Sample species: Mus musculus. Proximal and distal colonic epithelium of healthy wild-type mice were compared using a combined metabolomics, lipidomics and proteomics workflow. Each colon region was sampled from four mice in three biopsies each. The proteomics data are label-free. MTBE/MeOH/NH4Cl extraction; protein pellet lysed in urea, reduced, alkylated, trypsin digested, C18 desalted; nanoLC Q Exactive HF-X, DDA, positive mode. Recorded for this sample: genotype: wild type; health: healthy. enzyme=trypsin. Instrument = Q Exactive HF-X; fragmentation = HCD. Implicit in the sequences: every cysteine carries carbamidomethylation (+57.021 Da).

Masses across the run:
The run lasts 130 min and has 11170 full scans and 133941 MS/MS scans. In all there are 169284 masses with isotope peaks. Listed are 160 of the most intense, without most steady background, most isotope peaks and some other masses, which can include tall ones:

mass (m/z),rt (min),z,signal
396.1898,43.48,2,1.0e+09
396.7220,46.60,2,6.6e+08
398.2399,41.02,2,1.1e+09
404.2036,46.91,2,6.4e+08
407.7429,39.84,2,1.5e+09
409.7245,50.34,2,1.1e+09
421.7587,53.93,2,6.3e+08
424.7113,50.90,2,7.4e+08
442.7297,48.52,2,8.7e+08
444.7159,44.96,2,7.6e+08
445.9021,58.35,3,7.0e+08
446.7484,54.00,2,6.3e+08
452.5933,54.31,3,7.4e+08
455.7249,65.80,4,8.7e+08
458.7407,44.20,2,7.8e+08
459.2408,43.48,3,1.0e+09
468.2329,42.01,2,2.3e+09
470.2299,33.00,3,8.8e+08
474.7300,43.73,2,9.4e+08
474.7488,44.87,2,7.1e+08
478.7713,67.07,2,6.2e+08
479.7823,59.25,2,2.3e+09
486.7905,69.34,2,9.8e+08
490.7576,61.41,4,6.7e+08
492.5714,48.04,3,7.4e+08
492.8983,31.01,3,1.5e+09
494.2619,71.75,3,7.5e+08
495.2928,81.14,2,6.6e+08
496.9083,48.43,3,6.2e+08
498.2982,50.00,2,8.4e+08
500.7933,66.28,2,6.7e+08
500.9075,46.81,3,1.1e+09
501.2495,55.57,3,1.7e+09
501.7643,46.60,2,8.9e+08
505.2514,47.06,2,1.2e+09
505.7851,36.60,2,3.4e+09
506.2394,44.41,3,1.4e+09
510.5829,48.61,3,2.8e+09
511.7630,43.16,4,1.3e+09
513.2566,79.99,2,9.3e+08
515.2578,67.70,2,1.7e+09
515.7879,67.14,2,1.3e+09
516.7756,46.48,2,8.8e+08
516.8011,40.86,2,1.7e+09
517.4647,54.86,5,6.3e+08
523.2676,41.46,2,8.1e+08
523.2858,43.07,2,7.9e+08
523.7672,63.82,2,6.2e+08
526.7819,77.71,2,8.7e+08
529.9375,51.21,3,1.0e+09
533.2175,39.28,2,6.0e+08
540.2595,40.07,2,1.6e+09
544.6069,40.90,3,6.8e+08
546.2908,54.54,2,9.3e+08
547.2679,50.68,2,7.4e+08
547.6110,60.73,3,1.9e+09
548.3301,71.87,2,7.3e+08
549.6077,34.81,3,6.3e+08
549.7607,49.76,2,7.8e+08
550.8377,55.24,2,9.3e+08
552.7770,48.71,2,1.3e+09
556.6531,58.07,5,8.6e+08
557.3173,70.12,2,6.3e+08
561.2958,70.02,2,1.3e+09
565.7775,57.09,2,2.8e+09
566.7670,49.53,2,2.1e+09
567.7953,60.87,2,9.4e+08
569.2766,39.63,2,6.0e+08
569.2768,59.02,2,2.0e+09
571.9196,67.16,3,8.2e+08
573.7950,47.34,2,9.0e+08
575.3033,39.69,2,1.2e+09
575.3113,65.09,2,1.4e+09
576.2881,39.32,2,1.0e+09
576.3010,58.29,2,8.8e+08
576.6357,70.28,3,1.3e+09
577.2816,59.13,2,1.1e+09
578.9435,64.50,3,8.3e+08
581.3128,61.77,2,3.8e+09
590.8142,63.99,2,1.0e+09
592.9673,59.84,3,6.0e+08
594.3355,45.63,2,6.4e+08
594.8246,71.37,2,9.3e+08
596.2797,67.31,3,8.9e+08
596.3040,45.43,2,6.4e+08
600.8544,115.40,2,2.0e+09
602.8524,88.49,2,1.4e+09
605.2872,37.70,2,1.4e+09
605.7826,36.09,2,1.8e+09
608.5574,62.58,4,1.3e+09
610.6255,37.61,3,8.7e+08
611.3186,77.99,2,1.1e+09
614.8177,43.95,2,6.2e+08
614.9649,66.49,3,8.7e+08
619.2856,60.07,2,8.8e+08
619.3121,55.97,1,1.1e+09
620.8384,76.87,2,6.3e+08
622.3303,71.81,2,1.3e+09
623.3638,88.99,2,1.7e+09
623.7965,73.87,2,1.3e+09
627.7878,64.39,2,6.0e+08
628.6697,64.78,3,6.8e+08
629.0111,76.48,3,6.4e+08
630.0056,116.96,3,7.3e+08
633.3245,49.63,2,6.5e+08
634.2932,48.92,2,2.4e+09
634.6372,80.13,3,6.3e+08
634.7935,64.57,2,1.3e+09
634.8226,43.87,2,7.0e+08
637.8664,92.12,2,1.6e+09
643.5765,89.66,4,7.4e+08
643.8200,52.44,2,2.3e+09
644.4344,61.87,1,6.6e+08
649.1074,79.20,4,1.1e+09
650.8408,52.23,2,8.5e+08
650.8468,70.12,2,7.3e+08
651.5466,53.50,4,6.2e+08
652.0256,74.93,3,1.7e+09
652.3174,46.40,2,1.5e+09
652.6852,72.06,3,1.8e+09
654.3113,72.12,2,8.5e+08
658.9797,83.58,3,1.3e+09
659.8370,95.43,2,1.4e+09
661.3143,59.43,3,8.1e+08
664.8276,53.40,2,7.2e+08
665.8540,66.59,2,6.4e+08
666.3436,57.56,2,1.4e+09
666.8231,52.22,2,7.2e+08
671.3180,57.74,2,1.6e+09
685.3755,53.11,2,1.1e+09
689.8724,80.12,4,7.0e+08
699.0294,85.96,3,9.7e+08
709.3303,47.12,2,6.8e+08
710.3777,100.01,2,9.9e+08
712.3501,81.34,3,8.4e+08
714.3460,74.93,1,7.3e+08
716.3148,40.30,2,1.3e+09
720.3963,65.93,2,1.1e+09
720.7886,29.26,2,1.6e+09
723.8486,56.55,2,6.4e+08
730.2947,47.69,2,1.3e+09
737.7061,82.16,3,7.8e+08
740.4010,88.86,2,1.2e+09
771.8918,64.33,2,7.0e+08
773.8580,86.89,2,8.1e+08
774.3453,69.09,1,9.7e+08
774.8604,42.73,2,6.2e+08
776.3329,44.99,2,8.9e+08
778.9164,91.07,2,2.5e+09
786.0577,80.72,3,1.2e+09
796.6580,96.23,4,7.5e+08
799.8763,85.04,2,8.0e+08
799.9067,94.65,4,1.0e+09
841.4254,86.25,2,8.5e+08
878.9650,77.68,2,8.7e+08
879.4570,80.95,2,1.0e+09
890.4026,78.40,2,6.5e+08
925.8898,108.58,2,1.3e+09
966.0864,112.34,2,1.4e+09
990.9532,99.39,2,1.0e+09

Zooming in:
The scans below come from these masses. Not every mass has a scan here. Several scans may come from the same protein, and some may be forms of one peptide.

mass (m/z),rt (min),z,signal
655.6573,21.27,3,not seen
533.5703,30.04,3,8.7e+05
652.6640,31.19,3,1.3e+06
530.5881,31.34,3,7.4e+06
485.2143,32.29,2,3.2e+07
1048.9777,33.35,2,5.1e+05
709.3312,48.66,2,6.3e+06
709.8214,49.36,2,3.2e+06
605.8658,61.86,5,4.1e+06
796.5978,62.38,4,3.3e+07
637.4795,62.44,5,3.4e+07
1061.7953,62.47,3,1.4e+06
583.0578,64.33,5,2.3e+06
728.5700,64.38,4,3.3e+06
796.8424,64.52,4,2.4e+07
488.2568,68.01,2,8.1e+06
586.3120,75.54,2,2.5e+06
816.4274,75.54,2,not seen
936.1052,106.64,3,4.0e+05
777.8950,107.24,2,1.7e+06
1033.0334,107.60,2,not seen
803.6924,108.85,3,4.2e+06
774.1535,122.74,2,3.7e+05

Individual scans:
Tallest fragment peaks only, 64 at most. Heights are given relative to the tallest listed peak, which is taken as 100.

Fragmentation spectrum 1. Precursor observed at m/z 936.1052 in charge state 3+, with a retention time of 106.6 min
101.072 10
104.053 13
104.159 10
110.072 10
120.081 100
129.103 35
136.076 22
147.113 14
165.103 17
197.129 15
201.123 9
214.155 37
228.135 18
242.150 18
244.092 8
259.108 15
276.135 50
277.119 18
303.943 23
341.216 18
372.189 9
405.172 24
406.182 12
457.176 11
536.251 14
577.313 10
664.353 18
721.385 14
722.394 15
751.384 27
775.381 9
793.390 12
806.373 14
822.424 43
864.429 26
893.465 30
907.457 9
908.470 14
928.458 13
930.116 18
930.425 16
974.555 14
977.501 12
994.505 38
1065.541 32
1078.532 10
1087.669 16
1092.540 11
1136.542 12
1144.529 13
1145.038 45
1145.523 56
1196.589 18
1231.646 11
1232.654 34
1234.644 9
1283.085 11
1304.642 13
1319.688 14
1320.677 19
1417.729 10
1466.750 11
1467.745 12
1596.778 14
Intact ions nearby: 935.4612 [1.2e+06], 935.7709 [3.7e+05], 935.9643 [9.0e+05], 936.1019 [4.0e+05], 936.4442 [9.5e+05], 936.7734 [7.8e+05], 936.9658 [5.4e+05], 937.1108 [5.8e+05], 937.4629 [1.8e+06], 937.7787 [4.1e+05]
Possible identities:
* QIFEPGLGMEHCDTLN[Deamidated]VSLQMGSNK - 0.55
* QIFEPGLGMEHCDTLNVSLQMGSNK via the M+1 peak - 0.10
Protein: Calponin-1 (Cnn1, Q08091), if the peptide is right
Explained peaks (best match):
| m/z | ion |
|---|---|
| 101.072 | a1 |
| 104.053 | Imm-M |
| 110.072 | Imm-H |
| 120.081 | Imm-F |
| 129.103 | y1-H2O |
| 147.113 | y1 |
| 214.155 | a2 |
| 228.135 | int GLG |
| 242.150 | b2 |
| 372.189 | b3-NH3 |
| 536.251 | y5 |
| 864.429 | y8 |
| 930.116 | precursor-H2O+++ |
| 930.425 | precursor-NH3+++ |
| 1078.532 | y10 |
| 1145.038 | y21++ |
| 1283.085 | y23++ |

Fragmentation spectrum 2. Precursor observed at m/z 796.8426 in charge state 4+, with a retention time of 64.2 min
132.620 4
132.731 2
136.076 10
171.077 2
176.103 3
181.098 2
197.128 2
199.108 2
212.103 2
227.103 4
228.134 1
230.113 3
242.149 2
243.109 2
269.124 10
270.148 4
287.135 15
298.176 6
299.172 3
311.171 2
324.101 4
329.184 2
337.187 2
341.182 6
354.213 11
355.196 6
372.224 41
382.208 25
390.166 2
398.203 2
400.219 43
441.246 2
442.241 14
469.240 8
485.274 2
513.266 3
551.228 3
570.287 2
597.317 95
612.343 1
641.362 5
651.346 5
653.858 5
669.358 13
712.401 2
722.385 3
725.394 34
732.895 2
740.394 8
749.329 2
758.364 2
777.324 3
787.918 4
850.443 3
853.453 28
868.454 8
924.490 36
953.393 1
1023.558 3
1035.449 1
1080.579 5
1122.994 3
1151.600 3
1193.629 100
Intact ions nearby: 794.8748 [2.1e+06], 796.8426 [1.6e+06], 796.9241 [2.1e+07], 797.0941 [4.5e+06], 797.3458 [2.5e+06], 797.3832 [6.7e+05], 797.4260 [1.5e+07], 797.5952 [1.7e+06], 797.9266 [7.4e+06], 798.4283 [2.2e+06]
Possible identities:
* YCLNPEYPELSEPTHNHHPHN[Deamidated]YYNSA - 0.20
* YCLNPEYPELSEPTHN[Deamidated]HHPHNYYNSA - 0.20
* YCLNPEYPELSEPTHNHHPHNYYN[Deamidated]SA - 0.15
Protein: Calponin-1 (Cnn1, Q08091), if the peptide is right
Explained peaks (best match):
| m/z | ion |
|---|---|
| 136.076 | Imm-Y |
| 324.101 | b2 |
| 551.228 | b4 |
| 749.329 | a6 |
| 777.324 | b6 |
| 953.393 | y16++ |
| 1122.994 | y19++ |

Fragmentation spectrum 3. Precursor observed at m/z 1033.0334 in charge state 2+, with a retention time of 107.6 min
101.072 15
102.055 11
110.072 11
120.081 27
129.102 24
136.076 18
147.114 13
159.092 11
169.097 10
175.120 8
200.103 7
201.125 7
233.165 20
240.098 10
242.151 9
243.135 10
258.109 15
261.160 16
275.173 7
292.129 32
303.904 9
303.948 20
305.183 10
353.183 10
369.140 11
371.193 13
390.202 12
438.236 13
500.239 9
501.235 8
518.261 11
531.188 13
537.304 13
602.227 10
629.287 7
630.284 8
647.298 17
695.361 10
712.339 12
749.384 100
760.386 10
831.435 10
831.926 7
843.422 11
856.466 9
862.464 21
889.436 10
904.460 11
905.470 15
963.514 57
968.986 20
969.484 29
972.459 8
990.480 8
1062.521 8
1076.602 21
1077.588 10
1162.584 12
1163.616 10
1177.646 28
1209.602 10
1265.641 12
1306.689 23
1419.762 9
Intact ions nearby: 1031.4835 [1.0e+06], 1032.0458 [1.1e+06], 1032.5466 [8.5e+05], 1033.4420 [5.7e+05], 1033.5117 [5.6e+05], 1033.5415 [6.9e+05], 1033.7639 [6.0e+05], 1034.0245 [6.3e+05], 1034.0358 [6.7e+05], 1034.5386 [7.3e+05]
Possible identities:
* LEQEIATYRSLLEGQDAK via the M+1 peak - 0.90
Protein: Keratin, type I cytoskeletal 13 (Krt13, P08730) (or a close relative), a common contaminant
Explained peaks:
| m/z | ion |
|---|---|
| 101.072 | Imm-Q |
| 102.055 | Imm-E |
| 129.102 | y1-H2O |
| 136.076 | Imm-Y |
| 147.114 | y1 |
| 201.125 | y2-NH3 |
| 243.135 | b2 |
| 353.183 | b3-H2O |
| 371.193 | b3 |
| 500.239 | b4 |
| 501.235 | y5-NH3 |
| 518.261 | y5 |
| 629.287 | y6-H2O |
| 630.284 | y6-NH3 |
| 647.298 | y6 |
| 760.386 | y7 |

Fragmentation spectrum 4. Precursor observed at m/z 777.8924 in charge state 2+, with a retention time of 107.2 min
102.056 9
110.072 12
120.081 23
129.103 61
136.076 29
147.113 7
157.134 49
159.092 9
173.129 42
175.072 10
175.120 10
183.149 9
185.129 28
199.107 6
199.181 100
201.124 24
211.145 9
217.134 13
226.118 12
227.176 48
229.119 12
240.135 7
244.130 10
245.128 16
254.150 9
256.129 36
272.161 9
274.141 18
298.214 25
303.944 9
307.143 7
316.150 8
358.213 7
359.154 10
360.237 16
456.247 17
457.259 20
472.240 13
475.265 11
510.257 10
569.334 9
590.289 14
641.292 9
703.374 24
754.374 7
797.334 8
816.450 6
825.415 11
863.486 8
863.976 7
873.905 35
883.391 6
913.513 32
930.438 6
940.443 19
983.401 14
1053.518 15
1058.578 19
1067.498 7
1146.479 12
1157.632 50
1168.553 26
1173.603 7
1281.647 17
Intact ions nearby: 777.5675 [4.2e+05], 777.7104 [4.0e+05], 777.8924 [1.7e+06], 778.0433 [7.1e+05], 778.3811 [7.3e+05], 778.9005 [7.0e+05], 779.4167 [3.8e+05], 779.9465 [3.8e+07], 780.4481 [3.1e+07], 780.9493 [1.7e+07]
Possible identities:
* SSVLDLDALMAEYK - 0.99
Protein: RIKEN cDNA 2900026A02 gene (2900026A02Rik, A0A1B0GR85)
Explained peaks:
| m/z | ion |
|---|---|
| 102.056 | Imm-E |
| 129.103 | y1-H2O |
| 136.076 | Imm-Y |
| 147.113 | y1 |
| 175.072 | b2 |
| 256.129 | b3-H2O |
| 274.141 | b3 |
| 510.257 | y4 |
| 641.292 | y5 |
| 754.374 | y6 |
| 825.415 | y7 |
| 940.443 | y8 |
| 1053.518 | y9 |
| 1168.553 | y10 |
| 1281.647 | y11 |

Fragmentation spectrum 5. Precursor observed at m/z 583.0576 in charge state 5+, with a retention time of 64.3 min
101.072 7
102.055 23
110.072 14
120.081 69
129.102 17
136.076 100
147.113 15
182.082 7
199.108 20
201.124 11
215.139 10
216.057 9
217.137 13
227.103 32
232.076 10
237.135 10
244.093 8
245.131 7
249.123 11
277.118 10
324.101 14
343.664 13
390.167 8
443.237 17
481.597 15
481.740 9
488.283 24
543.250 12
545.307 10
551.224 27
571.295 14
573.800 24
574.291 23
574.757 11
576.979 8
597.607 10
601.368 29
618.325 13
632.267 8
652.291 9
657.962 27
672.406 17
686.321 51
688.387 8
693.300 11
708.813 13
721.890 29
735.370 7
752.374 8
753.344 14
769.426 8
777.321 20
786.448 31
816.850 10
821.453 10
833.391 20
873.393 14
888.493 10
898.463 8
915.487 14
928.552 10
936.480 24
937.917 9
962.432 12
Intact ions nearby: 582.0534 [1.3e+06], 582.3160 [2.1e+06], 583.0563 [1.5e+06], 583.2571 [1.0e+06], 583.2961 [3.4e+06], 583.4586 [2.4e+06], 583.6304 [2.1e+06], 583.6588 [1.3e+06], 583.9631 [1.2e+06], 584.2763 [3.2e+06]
Possible identities:
* YCLNPEYPELSEPTHNHHPHNYY - 0.90
Protein: Calponin-1 (Cnn1, Q08091)
Explained peaks:
| m/z | ion |
|---|---|
| 102.055 | Imm-E |
| 110.072 | Imm-H |
| 136.076 | Imm-Y |
| 182.082 | y1 |
| 324.101 | b2 |
| 390.167 | int PEY |
| 551.224 | b4 |
| 657.962 | y16+++ |
| 693.300 | y5 |
| 708.813 | y11++ |
| 777.321 | b6 |
| 816.850 | y13++ |
| 873.393 | y14++ |
| 937.917 | y15++ |

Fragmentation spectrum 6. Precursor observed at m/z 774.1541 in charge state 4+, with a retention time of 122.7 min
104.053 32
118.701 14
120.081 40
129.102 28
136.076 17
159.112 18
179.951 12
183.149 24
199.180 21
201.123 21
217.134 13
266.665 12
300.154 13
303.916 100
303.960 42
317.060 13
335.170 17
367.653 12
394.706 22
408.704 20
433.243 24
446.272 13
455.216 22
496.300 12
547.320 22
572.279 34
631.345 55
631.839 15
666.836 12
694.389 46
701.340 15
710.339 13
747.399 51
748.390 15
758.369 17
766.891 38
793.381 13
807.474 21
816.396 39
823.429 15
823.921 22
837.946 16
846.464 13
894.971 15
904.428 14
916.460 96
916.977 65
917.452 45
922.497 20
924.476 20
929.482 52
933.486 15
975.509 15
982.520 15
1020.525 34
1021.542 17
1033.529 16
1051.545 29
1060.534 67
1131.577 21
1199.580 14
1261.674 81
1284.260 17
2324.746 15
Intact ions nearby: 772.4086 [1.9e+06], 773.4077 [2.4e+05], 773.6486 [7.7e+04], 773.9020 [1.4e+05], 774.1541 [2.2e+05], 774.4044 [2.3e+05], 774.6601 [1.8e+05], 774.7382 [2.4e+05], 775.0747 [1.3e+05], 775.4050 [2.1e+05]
Possible identities: unknown

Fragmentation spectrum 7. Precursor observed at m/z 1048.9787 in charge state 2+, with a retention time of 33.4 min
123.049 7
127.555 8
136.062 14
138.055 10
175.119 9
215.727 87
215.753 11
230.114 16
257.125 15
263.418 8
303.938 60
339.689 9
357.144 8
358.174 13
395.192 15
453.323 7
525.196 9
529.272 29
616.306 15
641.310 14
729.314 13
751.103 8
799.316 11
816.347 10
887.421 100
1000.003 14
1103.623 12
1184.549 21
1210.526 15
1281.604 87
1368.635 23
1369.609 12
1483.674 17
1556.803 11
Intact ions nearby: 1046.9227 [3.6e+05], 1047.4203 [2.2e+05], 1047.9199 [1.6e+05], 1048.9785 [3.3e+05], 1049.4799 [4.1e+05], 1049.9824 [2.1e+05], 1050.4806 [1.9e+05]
Possible identities:
* TQQQQDSPPAEPSSSPQER - 0.99
Protein: RIKEN cDNA 2900026A02 gene (2900026A02Rik, A0A1B0GR85)
Explained peaks:
| m/z | ion |
|---|---|
| 175.119 | y1 |
| 230.114 | b2 |
| 257.125 | int QQ |
| 358.174 | b3 |
| 395.192 | int PPAE |
| 529.272 | y4 |
| 616.306 | y5 |
| 641.310 | y12++ |
| 729.314 | b6 |
| 799.316 | b7-NH3 |
| 816.347 | b7 |
| 887.421 | y8 |
| 1184.549 | y11 |
| 1210.526 | b11 |
| 1281.604 | y12 |
| 1368.635 | y13 |
| 1483.674 | y14 |

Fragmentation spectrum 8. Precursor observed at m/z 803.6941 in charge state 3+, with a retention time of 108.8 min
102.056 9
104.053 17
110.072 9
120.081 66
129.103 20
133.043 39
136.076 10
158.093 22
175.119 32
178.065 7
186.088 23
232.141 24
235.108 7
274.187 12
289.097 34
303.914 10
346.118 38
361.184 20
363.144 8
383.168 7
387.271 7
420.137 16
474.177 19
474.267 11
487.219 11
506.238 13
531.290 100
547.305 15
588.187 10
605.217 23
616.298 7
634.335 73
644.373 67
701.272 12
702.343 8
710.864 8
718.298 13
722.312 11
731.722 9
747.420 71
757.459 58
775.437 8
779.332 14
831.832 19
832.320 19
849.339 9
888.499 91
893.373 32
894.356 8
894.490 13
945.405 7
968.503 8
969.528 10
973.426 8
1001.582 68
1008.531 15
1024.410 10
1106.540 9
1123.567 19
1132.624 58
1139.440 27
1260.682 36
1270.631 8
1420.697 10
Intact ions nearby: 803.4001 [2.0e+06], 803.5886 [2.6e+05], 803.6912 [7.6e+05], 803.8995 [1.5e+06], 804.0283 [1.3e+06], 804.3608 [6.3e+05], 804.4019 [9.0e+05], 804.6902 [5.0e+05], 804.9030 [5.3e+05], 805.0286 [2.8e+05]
Possible identities:
* RYADESGNMDFDNFISCLVR - 0.99
Protein: Calpain small subunit 1 (Capns1, O88456)
Explained peaks:
| m/z | ion |
|---|---|
| 102.056 | Imm-E |
| 104.053 | Imm-M |
| 120.081 | Imm-F |
| 133.043 | Imm-C(cam) |
| 136.076 | Imm-Y |
| 158.093 | y1-NH3 |
| 175.119 | y1 |
| 274.187 | y2 |
| 387.271 | y3 |
| 506.238 | b4 |
| 547.305 | y4 |
| 634.335 | y5 |
| 701.272 | b12++ |
| 722.312 | b6 |
| 747.420 | y6 |
| 779.332 | b7 |
| 831.832 | b14++ |
| 893.373 | b8 |
| 894.490 | y7 |
| 1008.531 | y8 |
| 1024.410 | b9 |
| 1106.540 | y9-NH3 |
| 1123.567 | y9 |
| 1139.440 | b10 |
| 1270.631 | y10 |
Probably mixed in: NACQMLMILGLEGR/2 at m/z 803.40, with b2 186.088, y2 232.141, b3 346.118, y3 361.184, b4 474.177, y4 474.267, y5 531.290, b5 605.217, y6 644.373, b6 718.298, y7 757.459, b7 849.339, y8 888.499, y9 1001.582, y10 1132.624, y11 1260.682

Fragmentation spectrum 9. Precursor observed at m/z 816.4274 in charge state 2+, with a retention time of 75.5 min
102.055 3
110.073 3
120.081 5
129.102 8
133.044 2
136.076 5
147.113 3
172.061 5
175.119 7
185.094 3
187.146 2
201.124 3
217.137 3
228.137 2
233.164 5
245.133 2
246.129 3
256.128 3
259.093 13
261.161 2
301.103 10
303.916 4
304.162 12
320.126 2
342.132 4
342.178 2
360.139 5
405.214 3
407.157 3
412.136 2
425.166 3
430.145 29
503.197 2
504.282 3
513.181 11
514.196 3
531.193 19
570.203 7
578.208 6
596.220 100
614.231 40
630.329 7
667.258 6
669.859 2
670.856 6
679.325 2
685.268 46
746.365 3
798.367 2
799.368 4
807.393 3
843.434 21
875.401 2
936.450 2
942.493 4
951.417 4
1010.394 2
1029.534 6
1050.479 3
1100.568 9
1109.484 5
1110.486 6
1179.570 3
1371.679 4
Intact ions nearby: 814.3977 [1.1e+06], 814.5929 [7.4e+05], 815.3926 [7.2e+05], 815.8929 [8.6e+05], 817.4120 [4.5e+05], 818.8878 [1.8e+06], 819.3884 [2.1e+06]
Possible identities: unknown

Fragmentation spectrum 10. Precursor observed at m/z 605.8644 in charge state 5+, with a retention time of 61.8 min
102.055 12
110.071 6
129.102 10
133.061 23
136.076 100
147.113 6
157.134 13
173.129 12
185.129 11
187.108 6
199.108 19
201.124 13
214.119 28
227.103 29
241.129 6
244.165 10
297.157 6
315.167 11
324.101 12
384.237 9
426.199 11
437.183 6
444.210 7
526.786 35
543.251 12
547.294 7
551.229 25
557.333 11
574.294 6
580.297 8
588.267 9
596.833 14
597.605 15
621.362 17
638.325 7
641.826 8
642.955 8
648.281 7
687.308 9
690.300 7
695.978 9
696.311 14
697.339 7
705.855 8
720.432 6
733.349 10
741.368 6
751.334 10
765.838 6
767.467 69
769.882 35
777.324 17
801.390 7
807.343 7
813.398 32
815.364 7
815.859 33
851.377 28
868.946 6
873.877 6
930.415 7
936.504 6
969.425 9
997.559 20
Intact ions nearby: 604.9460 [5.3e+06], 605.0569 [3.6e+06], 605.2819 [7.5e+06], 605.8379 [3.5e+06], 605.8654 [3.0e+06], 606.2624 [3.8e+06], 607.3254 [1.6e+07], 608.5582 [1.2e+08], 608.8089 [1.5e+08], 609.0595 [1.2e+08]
Against scan 5, the neutral mass is about 114.03 Da heavier. Shared peaks include scan 5's b2, b4 and b6. Moved by the same mass, divided by the ion's charge: that scan's y5 to 807.343 (y6 here), y11++ to 765.838 (y12++ here), y13++ to 873.877 (y14++ here), y14++ to 930.415 (y15++ here), y16+++ to 695.978 (y17+++ here).
Possible identities:
* YCLNPEYPELSEPTHNHHPHNYYN - 0.90
Protein: Calponin-1 (Cnn1, Q08091)
Explained peaks:
| m/z | ion |
|---|---|
| 102.055 | Imm-E |
| 110.071 | Imm-H |
| 133.061 | y1 |
| 136.076 | Imm-Y |
| 324.101 | b2 |
| 437.183 | b3 |
| 551.229 | b4 |
| 648.281 | b5 |
| 695.978 | y17+++ |
| 696.311 | y17+++ 13C |
| 765.838 | y12++ |
| 777.324 | b6 |
| 807.343 | y6 |
| 873.877 | y14++ |
| 930.415 | y15++ |

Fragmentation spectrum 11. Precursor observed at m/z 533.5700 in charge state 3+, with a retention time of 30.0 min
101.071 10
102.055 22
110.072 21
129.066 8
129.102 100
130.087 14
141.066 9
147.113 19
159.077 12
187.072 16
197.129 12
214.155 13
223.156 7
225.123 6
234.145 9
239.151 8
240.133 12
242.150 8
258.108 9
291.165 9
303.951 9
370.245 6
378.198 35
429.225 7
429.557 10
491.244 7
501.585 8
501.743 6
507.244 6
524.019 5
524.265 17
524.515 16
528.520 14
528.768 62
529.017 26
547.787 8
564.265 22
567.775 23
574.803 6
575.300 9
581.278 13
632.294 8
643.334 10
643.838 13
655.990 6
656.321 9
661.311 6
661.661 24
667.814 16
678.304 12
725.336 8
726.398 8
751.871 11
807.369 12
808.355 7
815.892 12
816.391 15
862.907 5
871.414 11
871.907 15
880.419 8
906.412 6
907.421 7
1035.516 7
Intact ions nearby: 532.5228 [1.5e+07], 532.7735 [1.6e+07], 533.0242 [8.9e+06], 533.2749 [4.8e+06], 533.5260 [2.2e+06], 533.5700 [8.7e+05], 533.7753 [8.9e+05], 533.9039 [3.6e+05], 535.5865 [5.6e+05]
Possible identities: none found
Seems to contain ions of: KQIQESEHIKVENGESGSK/4 at m/z 532.52, with y1 147.113, y2 234.145, y3 291.165, b3 370.245, y4 378.198, y5 507.244, y6 564.265, y7 678.304, y9 906.412

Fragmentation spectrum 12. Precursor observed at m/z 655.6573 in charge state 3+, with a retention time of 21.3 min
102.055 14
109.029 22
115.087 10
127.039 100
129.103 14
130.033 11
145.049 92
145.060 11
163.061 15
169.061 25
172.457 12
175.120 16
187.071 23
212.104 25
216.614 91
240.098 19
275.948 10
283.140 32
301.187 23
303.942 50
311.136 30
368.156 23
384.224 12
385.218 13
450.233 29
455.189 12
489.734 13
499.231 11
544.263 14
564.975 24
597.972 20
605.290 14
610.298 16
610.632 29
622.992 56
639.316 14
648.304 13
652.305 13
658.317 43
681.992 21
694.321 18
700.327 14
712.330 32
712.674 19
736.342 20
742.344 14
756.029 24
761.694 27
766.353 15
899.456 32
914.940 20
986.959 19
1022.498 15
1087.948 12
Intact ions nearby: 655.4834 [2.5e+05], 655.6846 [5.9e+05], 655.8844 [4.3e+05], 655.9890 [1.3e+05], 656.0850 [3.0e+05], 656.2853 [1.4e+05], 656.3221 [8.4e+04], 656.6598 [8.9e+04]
Possible identities: unassigned

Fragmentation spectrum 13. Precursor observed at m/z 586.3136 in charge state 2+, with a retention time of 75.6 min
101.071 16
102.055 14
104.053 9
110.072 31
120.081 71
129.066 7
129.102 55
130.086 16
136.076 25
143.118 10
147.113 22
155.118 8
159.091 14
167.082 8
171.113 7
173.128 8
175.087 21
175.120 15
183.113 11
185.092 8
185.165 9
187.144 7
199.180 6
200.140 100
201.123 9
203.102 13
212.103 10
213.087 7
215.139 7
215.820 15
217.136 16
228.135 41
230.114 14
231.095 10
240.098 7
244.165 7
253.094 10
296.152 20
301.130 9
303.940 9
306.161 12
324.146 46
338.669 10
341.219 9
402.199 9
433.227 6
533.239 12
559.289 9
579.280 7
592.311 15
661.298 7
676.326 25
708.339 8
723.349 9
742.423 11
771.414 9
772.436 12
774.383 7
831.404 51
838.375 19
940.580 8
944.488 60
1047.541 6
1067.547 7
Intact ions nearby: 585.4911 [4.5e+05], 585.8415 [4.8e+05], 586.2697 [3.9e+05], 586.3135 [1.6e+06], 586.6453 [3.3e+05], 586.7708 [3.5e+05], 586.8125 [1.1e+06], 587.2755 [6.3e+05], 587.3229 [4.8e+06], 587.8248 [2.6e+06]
Possible identities:
* NIIGLQMGTN[Ammonia-loss]K - 0.70
Protein: Calponin-1 (Cnn1, Q08091), if the peptide is right
Explained peaks:
| m/z | ion |
|---|---|
| 101.071 | Imm-Q |
| 104.053 | Imm-M |
| 129.102 | y1-H2O |
| 130.086 | y1-NH3 |
| 147.113 | y1 |
| 200.140 | a2 |
| 228.135 | b2 |
| 341.219 | b3 |
| 402.199 | y4 |
| 533.239 | y5 |
| 661.298 | y6 |
| 774.383 | y7 |
| 831.404 | y8 |
| 944.488 | y9 |

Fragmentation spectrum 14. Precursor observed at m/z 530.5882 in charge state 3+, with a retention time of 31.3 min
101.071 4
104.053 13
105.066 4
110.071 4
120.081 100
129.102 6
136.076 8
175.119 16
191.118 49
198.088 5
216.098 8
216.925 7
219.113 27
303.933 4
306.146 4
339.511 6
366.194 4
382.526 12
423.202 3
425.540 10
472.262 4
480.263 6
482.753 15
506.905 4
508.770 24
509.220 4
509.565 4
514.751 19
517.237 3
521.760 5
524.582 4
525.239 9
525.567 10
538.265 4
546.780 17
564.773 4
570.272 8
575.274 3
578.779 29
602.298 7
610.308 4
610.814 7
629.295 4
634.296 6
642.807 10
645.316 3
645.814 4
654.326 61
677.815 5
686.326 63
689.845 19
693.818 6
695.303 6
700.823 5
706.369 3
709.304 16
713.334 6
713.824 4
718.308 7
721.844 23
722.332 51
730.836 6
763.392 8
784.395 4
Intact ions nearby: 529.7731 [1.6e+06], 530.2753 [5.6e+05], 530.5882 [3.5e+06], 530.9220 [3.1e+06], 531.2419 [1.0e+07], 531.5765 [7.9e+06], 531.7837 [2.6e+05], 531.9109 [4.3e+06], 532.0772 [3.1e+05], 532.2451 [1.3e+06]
Possible identities:
* FASQQGM[Oxidation]TAYGTRR - 0.90
Protein: Calponin-1 (Cnn1, Q08091)
Explained peaks:
| m/z | ion |
|---|---|
| 101.071 | Imm-Q |
| 104.053 | Imm-M |
| 120.081 | Imm-F |
| 136.076 | Imm-Y |
| 175.119 | y1 |
| 191.118 | a2 |
| 198.088 | int SQ-H2O |
| 216.098 | int SQ |
| 219.113 | b2 |
| 306.146 | b3 |
| 472.262 | y4-NH3 |
| 482.753 | y9-CH4SO++ |
| 514.751 | y9++ |
| 524.582 | precursor-H2O+++ |
| 546.780 | y10-CH4SO++ |
| 570.272 | y10-NH3++ |
| 578.779 | y10++ |
| 610.814 | y11-CH4SO++ |
| 634.296 | y11-NH3++ |
| 642.807 | y11++ |
| 654.326 | y12-CH4SO++ |
| 677.815 | y12-NH3++ |
| 686.326 | y12++ |
| 689.845 | y13-CH4SO++ |
| 706.369 | y6-NH3 |
| 713.334 | y13-NH3++ |
| 721.844 | y13++ |

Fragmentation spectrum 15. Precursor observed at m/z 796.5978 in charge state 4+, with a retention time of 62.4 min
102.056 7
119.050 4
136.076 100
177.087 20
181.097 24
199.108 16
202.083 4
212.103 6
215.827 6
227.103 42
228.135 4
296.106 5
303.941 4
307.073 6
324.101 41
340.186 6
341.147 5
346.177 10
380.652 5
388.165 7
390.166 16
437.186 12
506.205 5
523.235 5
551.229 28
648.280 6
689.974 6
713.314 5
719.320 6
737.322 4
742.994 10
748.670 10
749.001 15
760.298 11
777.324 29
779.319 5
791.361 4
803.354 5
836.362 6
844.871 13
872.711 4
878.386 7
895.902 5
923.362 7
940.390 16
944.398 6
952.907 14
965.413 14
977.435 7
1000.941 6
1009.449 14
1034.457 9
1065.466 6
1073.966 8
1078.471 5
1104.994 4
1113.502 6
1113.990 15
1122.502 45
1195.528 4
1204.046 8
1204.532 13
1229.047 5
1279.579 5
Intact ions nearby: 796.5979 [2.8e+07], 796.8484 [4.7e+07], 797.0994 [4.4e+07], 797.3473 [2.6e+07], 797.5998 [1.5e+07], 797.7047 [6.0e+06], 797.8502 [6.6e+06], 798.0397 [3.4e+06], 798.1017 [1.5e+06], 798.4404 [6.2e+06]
Relative to scan 10, this peptide measures about 158.08 Da heavier. Shared peaks include scan 10's b2, b3, b4, b5 and b6. Shifted by that mass, divided by the ion's charge: scan 10's y6 to 965.413 (y8 here), y12++ to 844.871 (y14++ here), y14++ to 952.907 (y16++ here), y15++ to 1009.449 (y17++ here), y17+++ to 748.670 (y19+++ here).
Possible identities:
* YCLNPEYPELSEPTHNHHPHNYYNSA - 0.90
Protein: Calponin-1 (Cnn1, Q08091)
Explained peaks:
| m/z | ion |
|---|---|
| 102.056 | Imm-E |
| 136.076 | Imm-Y |
| 177.087 | y2 |
| 181.097 | int PT-H2O |
| 199.108 | int PT |
| 202.083 | int NS |
| 212.103 | int NP |
| 227.103 | int PE |
| 228.135 | int LN |
| 296.106 | a2 |
| 324.101 | b2 |
| 340.186 | int PEL |
| 341.147 | int NPE |
| 388.165 | int CLN |
| 390.166 | int PEY |
| 437.186 | b3 |
| 523.235 | a4 |
| 551.229 | b4 |
| 648.280 | b5 |
| 748.670 | y19+++ |
| 749.001 | y19+++ 13C |
| 760.298 | b6-NH3 |
| 777.324 | b6 |
| 836.362 | y14-NH3++ |
| 844.871 | y14++ |
| 878.386 | y22+++ |
| 923.362 | b7-NH3 |
| 940.390 | b7 |
| 944.398 | y16-NH3++ |
| 952.907 | y16++ |
| 965.413 | y8 |
| 1000.941 | y17-NH3++ |
| 1009.449 | y17++ |
| 1065.466 | y18-NH3++ |
| 1073.966 | y18++ |
| 1113.502 | y19-H2O++ |
| 1113.990 | y19-NH3++ |
| 1122.502 | y19++ |
| 1279.579 | b10 |

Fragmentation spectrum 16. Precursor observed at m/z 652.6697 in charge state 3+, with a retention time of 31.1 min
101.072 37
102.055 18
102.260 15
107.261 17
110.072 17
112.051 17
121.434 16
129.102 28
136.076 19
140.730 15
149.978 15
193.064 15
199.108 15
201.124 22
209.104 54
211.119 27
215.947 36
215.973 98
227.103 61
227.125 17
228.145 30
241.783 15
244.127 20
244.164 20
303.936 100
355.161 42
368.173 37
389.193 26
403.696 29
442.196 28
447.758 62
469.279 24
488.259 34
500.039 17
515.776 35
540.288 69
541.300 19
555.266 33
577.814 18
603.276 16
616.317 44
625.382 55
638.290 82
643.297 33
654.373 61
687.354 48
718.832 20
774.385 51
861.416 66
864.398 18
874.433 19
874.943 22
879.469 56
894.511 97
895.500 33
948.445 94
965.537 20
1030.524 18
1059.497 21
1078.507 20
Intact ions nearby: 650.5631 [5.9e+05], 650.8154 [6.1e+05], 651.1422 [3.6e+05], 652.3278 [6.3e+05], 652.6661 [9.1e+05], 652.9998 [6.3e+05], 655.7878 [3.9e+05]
Possible identities:
* AHSVENPAGQAPEAKPQPK - 0.90
Protein: RIKEN cDNA 2900026A02 gene (2900026A02Rik, A0A1B0GR85)
Explained peaks:
| m/z | ion |
|---|---|
| 101.072 | Imm-Q |
| 102.055 | Imm-E |
| 110.072 | Imm-H |
| 129.102 | y1-H2O |
| 209.104 | b2 |
| 244.164 | y2 |
| 368.173 | b7++ |
| 403.696 | b8++ |
| 447.758 | y8++ |
| 469.279 | y4 |
| 638.290 | b6 |
| 894.511 | y8 |
| 965.537 | y9 |

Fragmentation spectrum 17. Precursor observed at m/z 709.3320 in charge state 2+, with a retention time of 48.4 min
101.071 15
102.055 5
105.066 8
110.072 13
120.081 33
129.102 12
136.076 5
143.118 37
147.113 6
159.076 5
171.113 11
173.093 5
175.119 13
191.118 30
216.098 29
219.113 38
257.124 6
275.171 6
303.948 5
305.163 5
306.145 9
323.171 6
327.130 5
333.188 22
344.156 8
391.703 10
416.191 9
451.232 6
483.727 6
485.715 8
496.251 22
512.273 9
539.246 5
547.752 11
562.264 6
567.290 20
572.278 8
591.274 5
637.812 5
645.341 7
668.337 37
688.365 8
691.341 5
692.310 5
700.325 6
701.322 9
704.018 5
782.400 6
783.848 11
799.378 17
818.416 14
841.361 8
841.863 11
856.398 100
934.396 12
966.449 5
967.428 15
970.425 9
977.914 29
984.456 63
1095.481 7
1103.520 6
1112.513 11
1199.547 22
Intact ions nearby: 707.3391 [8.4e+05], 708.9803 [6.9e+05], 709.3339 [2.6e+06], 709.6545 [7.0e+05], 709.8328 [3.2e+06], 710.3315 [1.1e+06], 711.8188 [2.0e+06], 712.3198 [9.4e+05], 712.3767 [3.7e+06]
Against scan 14, this peptide measures about 172.09 Da lighter. The peaks in common include scan 14's b2, b3 and y1.
Possible identities:
* FASQQGMTAYGTR - 0.99
Protein: Calponin-1 (Cnn1, Q08091)
Explained peaks:
| m/z | ion |
|---|---|
| 101.071 | Imm-Q |
| 120.081 | Imm-F |
| 136.076 | Imm-Y |
| 159.076 | int AS |
| 173.093 | int TA |
| 175.119 | y1 |
| 191.118 | a2 |
| 216.098 | int SQ |
| 219.113 | b2 |
| 257.124 | int QQ |
| 306.145 | b3 |
| 333.188 | y3 |
| 344.156 | int SQQ |
| 416.191 | b4-H2O |
| 483.727 | y9-H2O++ |
| 496.251 | y4 |
| 547.752 | y10-H2O++ |
| 562.264 | b5 |
| 567.290 | y5 |
| 591.274 | y11-H2O++ |
| 668.337 | y6 |
| 700.325 | precursor-H2O++ |
| 799.378 | y7 |
| 856.398 | y8 |
| 966.449 | y9-H2O |
| 967.428 | y9-NH3 |
| 984.456 | y9 |
| 1095.481 | y10-NH3 |
| 1112.513 | y10 |
| 1199.547 | y11 |

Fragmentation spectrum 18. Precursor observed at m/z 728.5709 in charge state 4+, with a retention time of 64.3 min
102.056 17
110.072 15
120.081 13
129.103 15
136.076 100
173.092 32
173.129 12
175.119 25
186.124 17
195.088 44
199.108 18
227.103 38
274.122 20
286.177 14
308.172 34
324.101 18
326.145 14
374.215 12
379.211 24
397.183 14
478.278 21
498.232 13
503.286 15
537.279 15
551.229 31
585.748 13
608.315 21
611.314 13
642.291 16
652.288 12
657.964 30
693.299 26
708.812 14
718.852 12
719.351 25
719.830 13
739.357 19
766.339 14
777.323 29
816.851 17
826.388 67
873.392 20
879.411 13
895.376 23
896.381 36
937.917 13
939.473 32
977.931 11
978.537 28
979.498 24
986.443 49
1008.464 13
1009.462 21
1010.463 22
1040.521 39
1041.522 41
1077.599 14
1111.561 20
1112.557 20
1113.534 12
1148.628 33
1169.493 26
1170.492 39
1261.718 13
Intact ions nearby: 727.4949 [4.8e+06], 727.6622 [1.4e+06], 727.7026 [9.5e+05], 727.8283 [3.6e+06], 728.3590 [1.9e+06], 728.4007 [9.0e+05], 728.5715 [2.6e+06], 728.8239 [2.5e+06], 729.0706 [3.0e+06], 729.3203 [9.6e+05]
The same neutral mass as scan 5, in a different charge state and at about the same time. The peaks in common include that scan's b4, b6, y5, y11++, y13++, y14++, y15++ and y16+++.
Possible identities:
* YCLNPEYPELSEPTHNHHPHNYY - 0.90
Protein: Calponin-1 (Cnn1, Q08091)
Explained peaks:
| m/z | ion |
|---|---|
| 102.056 | Imm-E |
| 110.072 | Imm-H |
| 136.076 | Imm-Y |
| 324.101 | b2 |
| 551.229 | b4 |
| 657.964 | y16+++ |
| 693.299 | y5 |
| 708.812 | y11++ |
| 777.323 | b6 |
| 816.851 | y13++ |
| 873.392 | y14++ |
| 937.917 | y15++ |
| 977.931 | y16-NH3++ |
| 986.443 | y16++ |

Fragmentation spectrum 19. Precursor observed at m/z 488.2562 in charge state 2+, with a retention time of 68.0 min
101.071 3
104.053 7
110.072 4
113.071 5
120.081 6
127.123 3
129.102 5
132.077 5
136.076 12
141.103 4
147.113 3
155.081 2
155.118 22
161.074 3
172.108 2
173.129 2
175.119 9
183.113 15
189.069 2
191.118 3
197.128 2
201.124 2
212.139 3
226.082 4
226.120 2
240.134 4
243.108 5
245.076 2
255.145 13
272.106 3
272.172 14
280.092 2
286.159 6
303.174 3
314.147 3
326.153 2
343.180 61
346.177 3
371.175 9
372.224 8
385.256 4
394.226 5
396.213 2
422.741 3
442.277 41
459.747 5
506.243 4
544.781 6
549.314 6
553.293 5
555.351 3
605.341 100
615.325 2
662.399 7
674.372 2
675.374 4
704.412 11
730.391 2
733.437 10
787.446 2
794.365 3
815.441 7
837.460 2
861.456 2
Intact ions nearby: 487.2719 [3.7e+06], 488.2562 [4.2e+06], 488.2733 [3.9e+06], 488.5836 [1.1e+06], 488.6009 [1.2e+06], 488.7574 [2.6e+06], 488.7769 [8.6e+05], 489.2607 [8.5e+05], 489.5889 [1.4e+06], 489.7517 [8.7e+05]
Possible identities:
* GMT[Dehydrated]VYGLPR - 0.90
Protein: Calponin-1 (Cnn1, Q08091)
Explained peaks:
| m/z | ion |
|---|---|
| 104.053 | Imm-M |
| 136.076 | Imm-Y |
| 155.118 | int T[Dehydrated]V-CO |
| 161.074 | a2 |
| 175.119 | y1 |
| 183.113 | int T[Dehydrated]V |
| 189.069 | b2 |
| 255.145 | y2-NH3 |
| 272.106 | b3 |
| 272.172 | y2 |
| 303.174 | y5++ |
| 343.180 | a4 |
| 346.177 | int T[Dehydrated]VY |
| 371.175 | b4 |
| 385.256 | y3 |
| 394.226 | y7++ |
| 442.277 | y4 |
| 459.747 | y8++ |
| 605.341 | y5 |
| 704.412 | y6 |
| 787.446 | y7 |

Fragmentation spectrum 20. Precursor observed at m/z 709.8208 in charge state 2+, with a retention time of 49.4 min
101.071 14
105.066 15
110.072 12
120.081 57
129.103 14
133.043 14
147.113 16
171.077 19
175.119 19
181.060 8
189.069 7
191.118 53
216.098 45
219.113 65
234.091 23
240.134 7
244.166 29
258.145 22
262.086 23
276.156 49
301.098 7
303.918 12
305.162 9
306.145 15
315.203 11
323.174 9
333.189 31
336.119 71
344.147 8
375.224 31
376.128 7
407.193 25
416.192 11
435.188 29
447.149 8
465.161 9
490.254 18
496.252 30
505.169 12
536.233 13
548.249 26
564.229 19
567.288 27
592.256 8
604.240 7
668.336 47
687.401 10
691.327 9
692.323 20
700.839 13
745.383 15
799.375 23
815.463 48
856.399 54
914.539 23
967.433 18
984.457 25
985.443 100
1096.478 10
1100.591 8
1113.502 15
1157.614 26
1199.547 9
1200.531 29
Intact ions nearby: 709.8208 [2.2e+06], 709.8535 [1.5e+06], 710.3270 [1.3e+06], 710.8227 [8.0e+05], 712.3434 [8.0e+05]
Relative to scan 17, this peptide measures about 0.98 Da heavier. Shared peaks include scan 17's b3, y1, y3, y4, y5, y6, y7 and y8. Shifted by that mass: that scan's y9 to 985.443, y10 to 1113.502, y11 to 1200.531.
Possible identities:
* FASQQ[Deamidated]GMTAYGTR - 0.90
* FASQ[Deamidated]QGMTAYGTR - 0.10
Protein: Calponin-1 (Cnn1, Q08091)
Explained peaks (best match):
| m/z | ion |
|---|---|
| 101.071 | Imm-Q |
| 120.081 | Imm-F |
| 175.119 | y1 |
| 189.069 | int GM |
| 191.118 | a2 |
| 216.098 | int SQ |
| 219.113 | b2 |
| 306.145 | b3 |
| 333.189 | y3 |
| 416.192 | b4-H2O |
| 496.252 | y4 |
| 548.249 | y10-H2O++ |
| 567.288 | y5 |
| 592.256 | y11-NH3++ |
| 668.336 | y6 |
| 799.375 | y7 |
| 856.399 | y8 |
| 967.433 | y9-H2O |
| 985.443 | y9 |
| 1096.478 | y10-NH3 |
| 1113.502 | y10 |
| 1200.531 | y11 |

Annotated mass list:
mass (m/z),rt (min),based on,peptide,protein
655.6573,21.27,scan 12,unknown,-
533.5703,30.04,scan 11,unknown,-
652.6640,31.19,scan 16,AHSVENPAGQAPEAKPQPK,RIKEN cDNA 2900026A02 gene (A0A1B0GR85)
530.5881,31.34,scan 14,FASQQGM[Oxidation]TAYGTRR,Cnn1
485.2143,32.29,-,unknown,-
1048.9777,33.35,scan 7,TQQQQDSPPAEPSSSPQER,RIKEN cDNA 2900026A02 gene (A0A1B0GR85)
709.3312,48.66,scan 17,FASQQGMTAYGTR,Cnn1
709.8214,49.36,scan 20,FASQQ[Deamidated]GMTAYGTR (site uncertain),Cnn1
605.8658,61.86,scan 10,YCLNPEYPELSEPTHNHHPHNYYN,Cnn1
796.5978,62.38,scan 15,YCLNPEYPELSEPTHNHHPHNYYNSA,Cnn1
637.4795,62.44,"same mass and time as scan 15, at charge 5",YCLNPEYPELSEPTHNHHPHNYYNSA,Cnn1
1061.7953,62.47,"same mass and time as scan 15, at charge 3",YCLNPEYPELSEPTHNHHPHNYYNSA,Cnn1
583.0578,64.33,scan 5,YCLNPEYPELSEPTHNHHPHNYY,Cnn1
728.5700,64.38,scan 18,YCLNPEYPELSEPTHNHHPHNYY,Cnn1
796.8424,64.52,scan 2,YCLNPEYPELSEPTHNHHPHN[Deamidated]YYNSA (only a guess),"Cnn1, if the peptide is right"
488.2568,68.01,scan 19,GMT[Dehydrated]VYGLPR,Cnn1
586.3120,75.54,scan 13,NIIGLQMGTN[Ammonia-loss]K (uncertain),"Cnn1, if the peptide is right"
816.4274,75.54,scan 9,unknown,-
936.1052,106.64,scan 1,QIFEPGLGMEHCDTLN[Deamidated]VSLQMGSNK (uncertain),"Cnn1, if the peptide is right"
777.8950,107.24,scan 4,SSVLDLDALMAEYK,RIKEN cDNA 2900026A02 gene (A0A1B0GR85)
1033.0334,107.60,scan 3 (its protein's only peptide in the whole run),LEQEIATYRSLLEGQDAK via the M+1 peak,"Krt13 (or a close relative), a contaminant (rests on one peptide)"
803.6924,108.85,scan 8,RYADESGNMDFDNFISCLVR,Capns1
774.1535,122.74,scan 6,unknown,-

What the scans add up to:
- Scans 4, 7 and 16: 3 peptides of RIKEN cDNA 2900026A02 gene (2900026A02Rik, A0A1B0GR85). These scans cover residues 225-243, 1165-1178 and 1188-1206 of its 1767 residues.
- Scans 5, 10, 14, 15, 17, 18, 19 and 20: 6 peptides of Calponin-1 (Cnn1, Q08091). These scans cover residues 173-186, 257-265 and 272-297 of its 297 residues. Scans 1, 2 and 13 may belong here too.